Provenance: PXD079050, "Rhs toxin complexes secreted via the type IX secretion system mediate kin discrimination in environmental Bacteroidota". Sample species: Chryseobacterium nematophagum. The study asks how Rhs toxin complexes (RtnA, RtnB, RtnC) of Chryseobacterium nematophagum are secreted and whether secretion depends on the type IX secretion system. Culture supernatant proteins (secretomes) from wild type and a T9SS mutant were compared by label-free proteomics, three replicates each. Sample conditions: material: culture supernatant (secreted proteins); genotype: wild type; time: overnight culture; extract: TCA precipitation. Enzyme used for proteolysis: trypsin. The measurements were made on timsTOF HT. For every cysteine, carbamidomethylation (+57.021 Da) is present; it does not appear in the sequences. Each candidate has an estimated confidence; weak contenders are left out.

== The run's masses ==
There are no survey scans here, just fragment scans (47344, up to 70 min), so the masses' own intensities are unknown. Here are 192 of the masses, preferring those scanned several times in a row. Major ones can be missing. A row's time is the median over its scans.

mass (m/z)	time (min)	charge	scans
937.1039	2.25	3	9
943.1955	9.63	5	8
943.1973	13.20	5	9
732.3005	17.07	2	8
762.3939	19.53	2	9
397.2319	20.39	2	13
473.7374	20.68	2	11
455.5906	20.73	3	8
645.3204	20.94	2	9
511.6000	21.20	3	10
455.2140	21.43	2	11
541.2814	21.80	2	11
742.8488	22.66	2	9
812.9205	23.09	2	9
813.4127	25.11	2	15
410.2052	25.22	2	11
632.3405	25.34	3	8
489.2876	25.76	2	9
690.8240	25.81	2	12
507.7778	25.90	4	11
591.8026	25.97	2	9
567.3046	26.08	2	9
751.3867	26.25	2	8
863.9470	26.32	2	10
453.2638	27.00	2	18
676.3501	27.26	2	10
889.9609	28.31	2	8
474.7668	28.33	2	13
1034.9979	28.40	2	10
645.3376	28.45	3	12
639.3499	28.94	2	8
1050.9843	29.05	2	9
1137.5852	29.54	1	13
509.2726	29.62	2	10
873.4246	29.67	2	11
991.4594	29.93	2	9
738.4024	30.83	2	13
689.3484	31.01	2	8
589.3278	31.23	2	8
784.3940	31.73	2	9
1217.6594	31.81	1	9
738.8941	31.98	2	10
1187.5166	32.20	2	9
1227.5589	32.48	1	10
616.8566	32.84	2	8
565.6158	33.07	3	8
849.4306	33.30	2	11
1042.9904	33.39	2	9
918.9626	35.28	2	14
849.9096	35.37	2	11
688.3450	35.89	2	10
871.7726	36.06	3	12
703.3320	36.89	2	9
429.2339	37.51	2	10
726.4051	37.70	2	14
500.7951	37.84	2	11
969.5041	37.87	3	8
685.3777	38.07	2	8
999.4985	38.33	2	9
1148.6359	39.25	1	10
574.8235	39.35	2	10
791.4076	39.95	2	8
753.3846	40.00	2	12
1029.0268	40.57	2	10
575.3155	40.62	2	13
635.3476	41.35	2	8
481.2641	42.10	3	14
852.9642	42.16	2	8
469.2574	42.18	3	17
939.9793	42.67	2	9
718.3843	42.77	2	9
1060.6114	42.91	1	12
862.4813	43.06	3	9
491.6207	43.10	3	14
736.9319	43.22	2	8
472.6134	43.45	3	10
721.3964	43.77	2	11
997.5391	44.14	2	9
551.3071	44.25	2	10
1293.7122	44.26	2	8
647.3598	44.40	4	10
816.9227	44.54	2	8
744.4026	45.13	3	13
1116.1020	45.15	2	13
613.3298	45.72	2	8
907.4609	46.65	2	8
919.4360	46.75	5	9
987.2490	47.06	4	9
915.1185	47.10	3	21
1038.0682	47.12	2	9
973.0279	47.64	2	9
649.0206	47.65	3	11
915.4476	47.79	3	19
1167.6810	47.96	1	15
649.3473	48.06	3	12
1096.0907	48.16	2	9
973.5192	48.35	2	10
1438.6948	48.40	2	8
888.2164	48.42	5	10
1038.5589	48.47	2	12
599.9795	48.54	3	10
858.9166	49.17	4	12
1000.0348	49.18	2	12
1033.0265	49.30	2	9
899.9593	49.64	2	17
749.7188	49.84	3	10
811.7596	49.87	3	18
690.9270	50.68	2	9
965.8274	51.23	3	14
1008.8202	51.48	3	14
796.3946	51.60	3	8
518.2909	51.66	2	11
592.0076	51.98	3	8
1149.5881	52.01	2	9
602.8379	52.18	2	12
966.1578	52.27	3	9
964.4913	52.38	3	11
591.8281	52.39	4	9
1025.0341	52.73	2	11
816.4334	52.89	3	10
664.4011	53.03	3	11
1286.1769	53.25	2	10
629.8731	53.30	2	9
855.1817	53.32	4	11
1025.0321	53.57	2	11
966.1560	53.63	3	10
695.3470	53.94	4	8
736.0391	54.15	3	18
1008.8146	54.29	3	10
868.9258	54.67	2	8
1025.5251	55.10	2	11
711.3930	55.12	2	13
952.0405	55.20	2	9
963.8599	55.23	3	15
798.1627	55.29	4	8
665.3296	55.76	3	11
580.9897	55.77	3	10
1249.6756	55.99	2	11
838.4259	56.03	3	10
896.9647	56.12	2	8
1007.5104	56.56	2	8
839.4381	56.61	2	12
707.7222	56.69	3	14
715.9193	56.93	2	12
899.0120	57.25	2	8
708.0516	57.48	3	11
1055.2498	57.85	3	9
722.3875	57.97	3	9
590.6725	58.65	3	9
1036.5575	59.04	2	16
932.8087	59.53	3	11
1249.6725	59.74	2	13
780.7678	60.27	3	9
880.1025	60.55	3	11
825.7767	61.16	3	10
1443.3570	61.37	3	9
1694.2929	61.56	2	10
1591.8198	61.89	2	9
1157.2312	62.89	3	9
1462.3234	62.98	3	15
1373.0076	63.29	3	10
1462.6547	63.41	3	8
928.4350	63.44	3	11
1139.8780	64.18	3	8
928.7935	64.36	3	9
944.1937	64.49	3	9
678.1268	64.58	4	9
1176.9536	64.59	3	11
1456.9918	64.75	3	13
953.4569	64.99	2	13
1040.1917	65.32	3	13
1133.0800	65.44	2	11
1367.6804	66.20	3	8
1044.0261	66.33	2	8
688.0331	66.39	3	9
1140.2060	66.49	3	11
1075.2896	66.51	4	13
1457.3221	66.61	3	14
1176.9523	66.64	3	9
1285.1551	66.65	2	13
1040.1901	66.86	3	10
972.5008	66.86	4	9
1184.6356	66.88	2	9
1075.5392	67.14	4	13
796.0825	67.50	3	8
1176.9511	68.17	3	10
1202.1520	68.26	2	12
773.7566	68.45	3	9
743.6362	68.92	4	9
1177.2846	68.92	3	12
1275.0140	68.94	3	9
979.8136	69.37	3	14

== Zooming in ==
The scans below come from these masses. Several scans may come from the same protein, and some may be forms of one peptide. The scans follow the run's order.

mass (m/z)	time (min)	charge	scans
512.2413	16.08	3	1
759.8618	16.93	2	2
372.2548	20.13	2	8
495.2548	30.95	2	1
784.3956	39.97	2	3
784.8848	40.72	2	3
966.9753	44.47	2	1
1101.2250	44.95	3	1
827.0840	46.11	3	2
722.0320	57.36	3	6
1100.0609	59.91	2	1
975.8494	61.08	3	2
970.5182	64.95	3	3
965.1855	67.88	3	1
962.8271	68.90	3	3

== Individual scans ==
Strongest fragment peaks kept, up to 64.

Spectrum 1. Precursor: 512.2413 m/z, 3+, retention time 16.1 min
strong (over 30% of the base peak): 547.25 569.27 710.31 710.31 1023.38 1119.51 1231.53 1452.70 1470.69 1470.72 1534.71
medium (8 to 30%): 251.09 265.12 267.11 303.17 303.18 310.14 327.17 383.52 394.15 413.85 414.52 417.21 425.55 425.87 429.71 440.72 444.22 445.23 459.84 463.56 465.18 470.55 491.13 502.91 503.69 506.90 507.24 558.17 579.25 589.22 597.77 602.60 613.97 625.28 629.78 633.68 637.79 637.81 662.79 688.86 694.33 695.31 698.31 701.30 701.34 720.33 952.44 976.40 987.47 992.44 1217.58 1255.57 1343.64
Peak assignments:
303.17  y2+ +QR
547.25  y4+ +ED
710.31  y5+ +Y
952.44  y7+ +NK
569.27  y9++ +QG
637.79  y10++ +H
694.33  y11++ +I
265.12  y4-H2O++
992.44  y8-NH3+
1119.51  y9-H2O+
ID: M(+15.99)IHQGNKYEDQR
Confidence in the match: 99%
Other possibilities: n/a
From: Sugar epimerase (D1631_06915, A0A3M7TDT4)

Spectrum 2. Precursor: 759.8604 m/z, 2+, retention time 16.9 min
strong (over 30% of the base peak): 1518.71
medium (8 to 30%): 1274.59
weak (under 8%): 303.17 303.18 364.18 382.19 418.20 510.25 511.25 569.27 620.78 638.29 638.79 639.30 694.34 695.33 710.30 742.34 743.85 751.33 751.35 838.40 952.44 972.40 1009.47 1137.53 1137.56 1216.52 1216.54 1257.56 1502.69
Compared with scan 1, the neutral mass is about 16.00 Da lighter. Shared peaks include that scan's y2+, y5+, y7+, y9++ and y11++.
Peak assignments:
303.18  y2+ +QR
418.20  y3+ +D
710.30  y5+ +YE
838.40  y6+ +K
952.44  y7+ +N
1009.47  y8+ +G
1137.53  y9+ +Q
569.27  y9++
1274.59  y10+ +H
694.34  y11++ +I
382.19  b3+ +MIH
510.25  b4+ +Q
1216.54  b10+
1257.56  y10-NH3+
364.18  b3-H2O+
751.35  precursor-NH3++
1518.71  precursor+
ID: MIHQGNKYEDQR
Confidence in the match: 99%
Other possibilities: n/a
From: Sugar epimerase (D1631_06915, A0A3M7TDT4)

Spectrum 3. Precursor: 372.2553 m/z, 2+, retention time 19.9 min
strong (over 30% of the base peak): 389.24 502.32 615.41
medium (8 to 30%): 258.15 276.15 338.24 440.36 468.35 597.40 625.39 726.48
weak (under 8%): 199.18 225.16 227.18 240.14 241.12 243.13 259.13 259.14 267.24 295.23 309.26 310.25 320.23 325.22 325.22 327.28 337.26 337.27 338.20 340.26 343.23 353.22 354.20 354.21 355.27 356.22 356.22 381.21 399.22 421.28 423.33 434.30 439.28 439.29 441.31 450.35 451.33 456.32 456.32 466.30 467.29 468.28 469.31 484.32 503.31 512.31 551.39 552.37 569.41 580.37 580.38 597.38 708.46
Peak assignments: no ion series assigned
ID: unknown

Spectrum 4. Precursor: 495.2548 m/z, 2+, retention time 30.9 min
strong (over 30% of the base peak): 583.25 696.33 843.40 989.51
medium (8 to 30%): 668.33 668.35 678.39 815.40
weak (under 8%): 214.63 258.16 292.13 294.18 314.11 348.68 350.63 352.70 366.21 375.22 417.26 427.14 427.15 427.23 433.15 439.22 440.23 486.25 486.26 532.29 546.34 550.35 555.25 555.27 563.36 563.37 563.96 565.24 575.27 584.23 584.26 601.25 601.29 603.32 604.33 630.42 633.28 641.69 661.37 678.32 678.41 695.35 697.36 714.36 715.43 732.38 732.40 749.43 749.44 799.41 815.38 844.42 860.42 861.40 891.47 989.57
Peak assignments:
294.18  y2+ +FK
563.37  y4+ +RL
678.39  y5+ +D
749.43  y6+ +A
375.22  y6++
427.14  b4+
583.25  b5+ +R
292.13  b5++
696.33  b6+ +L
348.68  b6++
843.40  b7+ +F
546.34  y4-NH3+
661.37  y5-NH3+
732.40  y6-NH3+
366.21  y6-H2O++
565.24  b5-H2O+
678.32  b6-H2O+
555.25  a5+
668.33  a6+
815.40  a7+
486.25  precursor-H2O++
989.51  precursor+
417.26  internal RLF
ID: (-17.03)-QEADRLFK
Confidence in the match: 99%
Other possibilities: n/a
From: VOC family protein (D1632_12815, A0A3M7L8F0)

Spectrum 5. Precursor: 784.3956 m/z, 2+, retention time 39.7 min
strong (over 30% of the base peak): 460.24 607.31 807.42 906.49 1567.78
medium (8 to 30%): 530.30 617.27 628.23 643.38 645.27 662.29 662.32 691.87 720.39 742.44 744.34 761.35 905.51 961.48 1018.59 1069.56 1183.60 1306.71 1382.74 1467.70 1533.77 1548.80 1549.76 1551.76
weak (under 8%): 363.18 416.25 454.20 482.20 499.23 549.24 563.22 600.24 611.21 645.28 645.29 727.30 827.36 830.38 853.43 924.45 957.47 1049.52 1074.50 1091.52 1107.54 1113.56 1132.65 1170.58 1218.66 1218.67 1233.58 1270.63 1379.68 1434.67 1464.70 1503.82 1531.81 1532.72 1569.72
Peak assignments:
363.18  y3+ +ESK
460.24  y4+ +P
607.31  y5+ +F
720.39  y6+ +I
807.42  y7+ +S
906.49  y8+ +V
1069.56  y9+ +Y
1183.60  y10+ +N
499.23  b5+
662.29  b6+ +Y
761.35  b7+ +V
961.48  b9+ +SI
482.20  b5-NH3+
645.27  b6-NH3+
744.34  b7-NH3+
830.38  b8-H2O+
1091.52  b10-NH3+
1567.78  precursor+
ID: VGNNNYVSIFPESK
Confidence in the match: 99%
Other possibilities: n/a
From: VOC family protein (D1632_12815, A0A3M7L8F0)

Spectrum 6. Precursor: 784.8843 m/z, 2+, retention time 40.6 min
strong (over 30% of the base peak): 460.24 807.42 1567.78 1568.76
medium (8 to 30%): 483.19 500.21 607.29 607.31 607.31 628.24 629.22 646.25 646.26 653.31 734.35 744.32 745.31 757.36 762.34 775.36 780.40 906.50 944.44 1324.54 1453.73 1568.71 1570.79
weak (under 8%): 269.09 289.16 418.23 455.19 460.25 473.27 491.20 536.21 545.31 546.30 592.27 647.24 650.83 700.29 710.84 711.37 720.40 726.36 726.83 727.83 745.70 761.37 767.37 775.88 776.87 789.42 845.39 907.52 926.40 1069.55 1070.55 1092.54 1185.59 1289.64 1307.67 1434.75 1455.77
Compared with scan 5, this peptide measures about 0.98 Da heavier. The peaks in common include that scan's y4+, y5+, y6+, y7+, y8+ and y9+. Shifted by that mass: scan 5's b5+ to 500.21, b7+ to 762.34.
Peak assignments:
460.24  y4+
607.31  y5+ +F
720.40  y6+ +I
807.42  y7+ +S
906.50  y8+ +V
1069.55  y9+ +Y
500.21  b5+
762.34  b7+ +YV
789.42  y7-H2O+
726.83  y13-NH3++
483.19  b5-NH3+
646.25  b6-NH3+
744.32  b7-H2O+
745.31  b7-NH3+
944.44  b9-H2O+
734.35  a7+
775.88  precursor-H2O++
1568.76  precursor+
1070.55  y9+ isotope
ID: VGN(+0.98)NNYVSIFPESK
Confidence in the match: 50%
Other possibilities: VGNN(+0.98)NYVSIFPESK (20%); VGNNN(+0.98)YVSIFPESK (15%)
Too few site-determining ions to place the modification firmly.
From: VOC family protein (D1632_12815, A0A3M7L8F0)

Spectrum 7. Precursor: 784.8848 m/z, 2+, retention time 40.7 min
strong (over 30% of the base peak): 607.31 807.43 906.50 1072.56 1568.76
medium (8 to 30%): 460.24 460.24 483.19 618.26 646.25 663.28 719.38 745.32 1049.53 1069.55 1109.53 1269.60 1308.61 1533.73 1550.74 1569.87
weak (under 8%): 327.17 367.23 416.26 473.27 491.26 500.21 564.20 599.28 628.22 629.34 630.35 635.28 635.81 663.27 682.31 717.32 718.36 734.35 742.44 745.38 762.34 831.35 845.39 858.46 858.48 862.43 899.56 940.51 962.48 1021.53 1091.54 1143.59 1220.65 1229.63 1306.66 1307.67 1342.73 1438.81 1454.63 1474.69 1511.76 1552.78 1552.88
Against scan 5, this peptide measures about 0.98 Da heavier. Shared peaks include that scan's y4+, y5+, y7+, y8+ and y9+. Shifted by that mass: that scan's b5+ to 500.21, b6+ to 663.28, b7+ to 762.34, b9+ to 962.48.
Peak assignments:
460.24  y4+
607.31  y5+ +F
807.43  y7+ +SI
906.50  y8+ +V
1069.55  y9+ +Y
500.21  b5+
663.28  b6+ +Y
762.34  b7+ +V
962.48  b9+ +SI
1109.53  b10+ +F
483.19  b5-NH3+
646.25  b6-NH3+
745.32  b7-NH3+
635.28  a6+
734.35  a7+
1568.76  precursor+
ID: VGN(+0.98)NNYVSIFPESK
Confidence in the match: 55%
Other possibilities: VGNN(+0.98)NYVSIFPESK (20%); VGNNN(+0.98)YVSIFPESK (10%)
Too few site-determining ions to place the modification firmly.
From: VOC family protein (D1632_12815, A0A3M7L8F0)

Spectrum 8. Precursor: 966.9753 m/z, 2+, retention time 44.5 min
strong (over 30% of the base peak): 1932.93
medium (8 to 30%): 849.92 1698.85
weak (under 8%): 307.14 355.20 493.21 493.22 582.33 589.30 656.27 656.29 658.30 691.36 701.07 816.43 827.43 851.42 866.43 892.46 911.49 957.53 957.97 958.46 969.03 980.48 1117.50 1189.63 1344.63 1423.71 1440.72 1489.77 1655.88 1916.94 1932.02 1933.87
Peak assignments:
307.14  y2+ +CK
493.22  y3+ +W
656.29  y4+ +Y
1117.50  y8+
1344.63  y10+ +NL
1698.85  y13+ +PKE
849.92  y13++
589.30  b5+
816.43  b7+ +NL
1440.72  b12+
1423.71  b12-NH3+
957.97  precursor-H2O++
958.46  precursor-NH3++
1932.93  precursor+
355.20  internal PKE
582.33  internal PKENL
ID: SFPKENLYNALYWCK
Confidence in the match: 90%
Other possibilities: n/a
From: STAS/SEC14 domain-containing protein (D1631_14490, A0A3M7THL3)

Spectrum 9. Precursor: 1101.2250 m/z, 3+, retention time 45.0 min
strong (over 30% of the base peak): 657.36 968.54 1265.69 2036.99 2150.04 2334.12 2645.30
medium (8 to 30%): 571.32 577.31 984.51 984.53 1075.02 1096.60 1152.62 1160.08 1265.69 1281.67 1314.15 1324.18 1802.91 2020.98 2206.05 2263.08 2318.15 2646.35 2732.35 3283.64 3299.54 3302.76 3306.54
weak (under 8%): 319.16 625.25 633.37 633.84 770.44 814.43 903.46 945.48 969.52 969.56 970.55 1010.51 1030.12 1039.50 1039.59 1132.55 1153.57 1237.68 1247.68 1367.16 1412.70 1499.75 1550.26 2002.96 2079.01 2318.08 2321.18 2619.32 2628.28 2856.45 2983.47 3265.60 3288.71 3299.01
Peak assignments:
319.16  y3+ +DGK
657.36  y6+ +PLQ
770.44  y7+ +I
968.54  y9+ +PT
1039.59  y10+ +A
1096.60  y11+ +G
577.31  y12++ +G
1281.67  y14+ +GA
1412.70  y15+ +M
1499.75  y16+ +S
2036.99  y20+
2150.04  y21+ +I
2318.15  y23+ +PA
571.32  b5+
984.51  b10+
1152.62  b12+ +PA
1265.69  b13+ +I
1802.91  b17+
945.48  b18++ +S
2020.98  b19+ +M
1039.50  b20++ +G
1075.02  b21++ +A
2206.05  b22+ +G
2263.08  b23+ +G
2334.12  b24+ +A
2645.30  b27+ +PTI
2983.47  b30+ +PLQ
1247.68  b13-H2O+
2002.96  b19-H2O+
2628.28  b27-NH3+
1314.15  b27-H2O++
ID: VRDISPGSTAPAIPYNYSMGAGGAPTIPLQDGK
Confidence in the match: 90%
Other possibilities: n/a
From: Uncharacterized protein (D1632_06175, A0A3M7LB10)

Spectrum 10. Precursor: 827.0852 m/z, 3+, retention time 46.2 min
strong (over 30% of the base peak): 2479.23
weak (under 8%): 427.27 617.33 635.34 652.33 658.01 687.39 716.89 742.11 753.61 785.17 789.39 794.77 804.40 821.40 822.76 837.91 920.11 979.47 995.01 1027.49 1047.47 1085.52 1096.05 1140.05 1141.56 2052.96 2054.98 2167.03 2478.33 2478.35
Peak assignments:
789.39  y6+
1047.47  y8+ +EE
652.33  y11++ +GKA
2052.96  y17+
2167.03  y18+ +N
427.27  b4+
687.39  b6+ +PY
716.89  b13++
1085.52  b19++
821.40  precursor-NH3+++
2479.23  precursor+
ID: AKLNPYLNFDGKAEEAFNFYK
Confidence in the match: 90%
Other possibilities: n/a
From: VOC family protein (D1632_12815, A0A3M7L8F0)

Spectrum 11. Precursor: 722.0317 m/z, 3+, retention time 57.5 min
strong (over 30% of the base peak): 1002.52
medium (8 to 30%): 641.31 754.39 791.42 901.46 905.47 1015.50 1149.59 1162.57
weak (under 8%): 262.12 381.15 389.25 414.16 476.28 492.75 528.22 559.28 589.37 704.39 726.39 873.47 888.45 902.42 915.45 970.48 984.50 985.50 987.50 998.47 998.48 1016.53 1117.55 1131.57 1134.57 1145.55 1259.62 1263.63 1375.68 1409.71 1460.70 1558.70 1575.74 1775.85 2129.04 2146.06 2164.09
Peak assignments:
389.25  y3+ +LTR
476.28  y4+ +S
589.37  y5+ +I
704.39  y6+ +D
791.42  y7+ +S
905.47  y8+ +N
1002.52  y9+ +P
1149.59  y10+ +F
1263.63  y11+ +N
381.15  b3+ +NEH
528.22  b4+ +F
641.31  b5+ +L
754.39  b6+ +I
901.46  b7+ +F
1015.50  b8+ +N
1162.57  b9+ +F
1259.62  b10+ +P
1460.70  b12+ +NS
1775.85  b15+ +DIS
888.45  y8-NH3+
984.50  y9-H2O+
985.50  y9-NH3+
492.75  y9-H2O++
1016.53  y17-H2O++
998.47  b8-NH3+
1145.55  b9-NH3+
1558.70  b13-NH3+
873.47  a7+
987.50  a8+
1134.57  a9+
2164.09  precursor+
262.12  internal FN
414.16  internal PNSD
ID: NEHFLIFNFPNSDISLTR
Confidence in the match: 99%
Other possibilities: n/a
From: Uncharacterized protein (D1632_06175, A0A3M7LB10)

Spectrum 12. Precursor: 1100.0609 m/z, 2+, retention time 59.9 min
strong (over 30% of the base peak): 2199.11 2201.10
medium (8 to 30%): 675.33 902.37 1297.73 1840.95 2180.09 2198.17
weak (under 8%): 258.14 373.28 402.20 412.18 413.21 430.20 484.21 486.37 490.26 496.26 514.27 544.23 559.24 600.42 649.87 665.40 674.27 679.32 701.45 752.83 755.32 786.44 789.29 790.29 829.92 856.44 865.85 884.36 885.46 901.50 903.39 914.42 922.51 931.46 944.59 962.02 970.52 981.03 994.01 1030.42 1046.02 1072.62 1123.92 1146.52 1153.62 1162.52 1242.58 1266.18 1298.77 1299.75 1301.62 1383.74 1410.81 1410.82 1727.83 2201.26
Peak assignments:
373.28  y3+ +ILK
486.37  y4+ +I
600.42  y5+ +N
701.45  y6+ +T
1072.62  y9+ +EEL
1297.73  y11+ +PQ
1410.82  y12+ +L
885.46  y15++ +EDD
1840.95  y16+ +A
970.52  y17++ +V
430.20  b5+
559.24  b6+ +E
674.27  b7+ +D
789.29  b8+ +D
902.37  b9+ +L
962.02  y17-NH3++
412.18  b5-H2O+
884.36  b9-H2O+
402.20  a5+
2199.11  precursor+
258.14  internal SVA
484.21  internal PQEE
ID: N(+0.98)GSVAEDDLPQEELTNIILK
Confidence in the match: 98%
Other possibilities: n/a
From: Uncharacterized protein (D1632_06175, A0A3M7LB10)

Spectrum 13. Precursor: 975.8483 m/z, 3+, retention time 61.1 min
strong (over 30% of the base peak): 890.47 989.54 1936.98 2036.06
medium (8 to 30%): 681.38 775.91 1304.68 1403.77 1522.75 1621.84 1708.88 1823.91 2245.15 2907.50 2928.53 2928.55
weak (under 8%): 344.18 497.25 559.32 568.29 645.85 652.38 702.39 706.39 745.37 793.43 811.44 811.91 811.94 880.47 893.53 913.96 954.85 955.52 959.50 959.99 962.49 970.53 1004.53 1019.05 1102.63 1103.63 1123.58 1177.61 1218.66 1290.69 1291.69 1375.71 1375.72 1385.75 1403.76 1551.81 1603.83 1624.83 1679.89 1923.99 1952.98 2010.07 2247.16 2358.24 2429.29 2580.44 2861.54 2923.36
Peak assignments:
559.32  y5+
706.39  y6+ +F
793.43  y7+ +S
890.47  y8+ +P
989.54  y9+ +V
1102.63  y10+ +I
1304.68  y12+ +SD
1375.72  y13+ +A
1522.75  y14+ +M(+15.99)
2245.15  y21+
2358.24  y22+ +L
2429.29  y23+ +A
497.25  b4+
568.29  b5+ +A
681.38  b6+ +L
1177.61  b11+
1290.69  b12+ +L
645.85  b12++
1403.77  b13+ +L
702.39  b13++
775.91  b14++ +M(+15.99)
1621.84  b15+ +A
811.44  b15++
1708.88  b16+ +S
1823.91  b17+ +D
1936.98  b18+ +I
2036.06  b19+ +V
1385.75  b13-H2O+
1603.83  b15-H2O+
959.99  b18-H2O++
811.94  b15++ isotope
1103.63  y10+ isotope
1291.69  b12+ isotope
ID: VM(+15.99)HIALPIGNDLLM(+15.99)ASDIVPSFGQNLK
Confidence in the match: 99%
Other possibilities: n/a
From: VOC family protein (D1632_12815, A0A3M7L8F0)

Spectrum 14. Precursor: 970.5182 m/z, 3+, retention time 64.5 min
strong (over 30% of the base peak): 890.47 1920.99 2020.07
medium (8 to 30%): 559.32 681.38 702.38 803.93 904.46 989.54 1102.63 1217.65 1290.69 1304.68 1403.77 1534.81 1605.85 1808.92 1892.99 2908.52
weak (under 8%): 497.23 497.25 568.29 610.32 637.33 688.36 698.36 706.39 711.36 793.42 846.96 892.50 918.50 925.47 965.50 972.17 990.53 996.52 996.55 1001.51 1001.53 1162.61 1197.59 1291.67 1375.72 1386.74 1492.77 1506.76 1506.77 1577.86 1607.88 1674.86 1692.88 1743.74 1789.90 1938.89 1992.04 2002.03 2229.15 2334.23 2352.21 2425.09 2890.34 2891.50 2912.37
Relative to scan 13, the neutral mass is about 15.99 Da lighter. The peaks in common include scan 13's y5+, y6+, y7+, y8+, y9+, y10+, y12+ and y13+. Shifted by that mass: scan 13's b15+ to 1605.85, b16+ to 1692.88, b18+ to 1920.99, b19+ to 2020.07, y14+ to 1506.77.
Peak assignments:
559.32  y5+
706.39  y6+ +F
793.42  y7+ +S
890.47  y8+ +P
989.54  y9+ +V
1102.63  y10+ +I
1217.65  y11+ +D
1304.68  y12+ +S
1375.72  y13+ +A
688.36  y13++
1506.77  y14+ +M
2229.15  y21+
568.29  b5+
681.38  b6+ +L
1290.69  b12+
1403.77  b13+ +L
702.38  b13++
1534.81  b14+ +M
1605.85  b15+ +A
1692.88  b16+ +S
904.46  b17++ +D
1920.99  b18+ +I
2020.07  b19+ +V
1162.61  y22-H2O++
637.33  b12-NH3++
1386.74  b13-NH3+
1674.86  b16-H2O+
1789.90  b17-H2O+
2002.03  b19-H2O+
1001.53  b19-H2O++
1577.86  a15+
1892.99  a18+
497.23  internal PIGND
610.32  internal PIGNDL
ID: VM(+15.99)HIALPIGNDLLMASDIVPSFGQNLK
Confidence in the match: 99%
Other possibilities: n/a
From: VOC family protein (D1632_12815, A0A3M7L8F0)

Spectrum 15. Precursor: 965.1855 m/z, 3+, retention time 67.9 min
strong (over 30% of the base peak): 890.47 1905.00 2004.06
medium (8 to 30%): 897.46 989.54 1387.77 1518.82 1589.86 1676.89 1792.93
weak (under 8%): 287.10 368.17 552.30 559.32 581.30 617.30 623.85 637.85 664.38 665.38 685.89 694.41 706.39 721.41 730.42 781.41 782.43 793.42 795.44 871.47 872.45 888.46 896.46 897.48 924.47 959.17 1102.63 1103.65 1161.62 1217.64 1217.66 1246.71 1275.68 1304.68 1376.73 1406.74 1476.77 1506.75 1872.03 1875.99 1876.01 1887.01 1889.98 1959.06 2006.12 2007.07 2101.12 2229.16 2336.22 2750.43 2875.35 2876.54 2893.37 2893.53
Relative to scan 14, this peptide measures about 16.00 Da lighter. The peaks in common include that scan's y7+, y8+, y9+, y10+, y11+, y12+, y14+ and y21+. Moved by the same mass: that scan's b5+ to 552.30, b6+ to 665.38, b13+ to 1387.77, b14+ to 1518.82, b15+ to 1589.86.
Peak assignments:
559.32  y5+
706.39  y6+ +F
793.42  y7+ +S
890.47  y8+ +P
989.54  y9+ +V
1102.63  y10+ +I
1217.66  y11+ +D
1304.68  y12+ +S
1506.75  y14+ +MA
924.47  y17++ +DLL
2229.16  y21+
368.17  b3+ +VMH
552.30  b5+ +IA
665.38  b6+ +L
1161.62  b11+
581.30  b11++
637.85  b12++ +L
1387.77  b13+ +L
1518.82  b14+ +M
1589.86  b15+ +A
795.44  b15++
1676.89  b16+ +S
896.46  b17++ +D
1905.00  b18+ +I
2004.06  b19+ +V
2101.12  b20+ +P
685.89  b13-NH3++
1887.01  b18-H2O+
959.17  precursor-H2O+++
2893.53  precursor+
287.10  internal GND
ID: VMHIALPIGNDLLMASDIVPSFGQNLK
Confidence in the match: 99%
Other possibilities: n/a
From: VOC family protein (D1632_12815, A0A3M7L8F0)

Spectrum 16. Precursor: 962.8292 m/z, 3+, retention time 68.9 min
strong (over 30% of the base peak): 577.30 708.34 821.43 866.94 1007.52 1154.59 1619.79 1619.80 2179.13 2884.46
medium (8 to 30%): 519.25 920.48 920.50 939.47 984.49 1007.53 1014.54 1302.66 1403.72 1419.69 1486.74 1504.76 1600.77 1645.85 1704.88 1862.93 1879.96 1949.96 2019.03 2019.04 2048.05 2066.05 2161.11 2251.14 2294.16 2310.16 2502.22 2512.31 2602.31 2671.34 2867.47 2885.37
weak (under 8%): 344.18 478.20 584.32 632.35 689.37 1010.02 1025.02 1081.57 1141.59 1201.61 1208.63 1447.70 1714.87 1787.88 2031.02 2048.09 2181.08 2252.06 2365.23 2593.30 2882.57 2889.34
Peak assignments:
577.30  y5+
708.34  y6+ +M
821.43  y7+ +L
920.50  y8+ +V
1007.52  y9+ +S
1154.59  y10+ +F
2502.22  y22+
1014.54  b10+
1403.72  b13+ +QNF
1504.76  b14+ +T
1619.79  b15+ +D
866.94  b16++ +I
1879.96  b17+ +F
2066.05  b19+ +SV
2179.13  b20+ +L
2310.16  b21+ +M
2593.30  b24+ +PGE
1486.74  b14-H2O+
1714.87  b16-H2O+
1862.93  b17-NH3+
1949.96  b18-NH3+
2048.05  b19-H2O+
1025.02  b19-NH3++
2161.11  b20-H2O+
1081.57  b20-NH3++
ID: TAIVTDKEGVQNFTDIFSVLMPGEFK
Confidence in the match: 90%
Other possibilities: n/a
From: STAS/SEC14 domain-containing protein (D1631_14490, A0A3M7THL3)

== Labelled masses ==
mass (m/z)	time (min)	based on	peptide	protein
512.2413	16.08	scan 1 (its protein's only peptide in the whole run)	M(+15.99)IHQGNKYEDQR	Sugar epimerase (A0A3M7TDT4) (rests on one peptide)
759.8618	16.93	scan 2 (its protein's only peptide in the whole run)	MIHQGNKYEDQR	Sugar epimerase (A0A3M7TDT4) (rests on one peptide)
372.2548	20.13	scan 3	unassigned	-
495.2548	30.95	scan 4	(-17.03)-QEADRLFK	VOC family protein (A0A3M7L8F0)
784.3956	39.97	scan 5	VGNNNYVSIFPESK	VOC family protein (A0A3M7L8F0)
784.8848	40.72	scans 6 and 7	VGN(+0.98)NNYVSIFPESK (site uncertain)	VOC family protein (A0A3M7L8F0)
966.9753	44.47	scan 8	SFPKENLYNALYWCK	STAS/SEC14 domain-containing protein (A0A3M7THL3)
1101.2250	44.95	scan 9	VRDISPGSTAPAIPYNYSMGAGGAPTIPLQDGK	Uncharacterized protein (A0A3M7LB10)
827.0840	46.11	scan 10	AKLNPYLNFDGKAEEAFNFYK	VOC family protein (A0A3M7L8F0)
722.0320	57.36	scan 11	NEHFLIFNFPNSDISLTR	Uncharacterized protein (A0A3M7LB10)
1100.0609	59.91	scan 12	N(+0.98)GSVAEDDLPQEELTNIILK	Uncharacterized protein (A0A3M7LB10)
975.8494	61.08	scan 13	VM(+15.99)HIALPIGNDLLM(+15.99)ASDIVPSFGQNLK	VOC family protein (A0A3M7L8F0)
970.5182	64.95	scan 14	VM(+15.99)HIALPIGNDLLMASDIVPSFGQNLK	VOC family protein (A0A3M7L8F0)
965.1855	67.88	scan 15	VMHIALPIGNDLLMASDIVPSFGQNLK	VOC family protein (A0A3M7L8F0)
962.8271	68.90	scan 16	TAIVTDKEGVQNFTDIFSVLMPGEFK	STAS/SEC14 domain-containing protein (A0A3M7THL3)

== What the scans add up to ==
- Scans 4, 5, 6, 7, 10, 13, 14 and 15: 4 peptides of VOC family protein (D1632_12815, A0A3M7L8F0). These scans cover residues 2-22 and 53-101 of its 143 residues.
- Scans 8 and 16: 2 peptides of STAS/SEC14 domain-containing protein (D1631_14490, A0A3M7THL3). These scans cover residues 79-119 of its 126 residues.
- Scans 9, 11 and 12: 3 peptides of Uncharacterized protein (D1632_06175, A0A3M7LB10). These scans cover residues 28-80 and 104-121 of its 198 residues.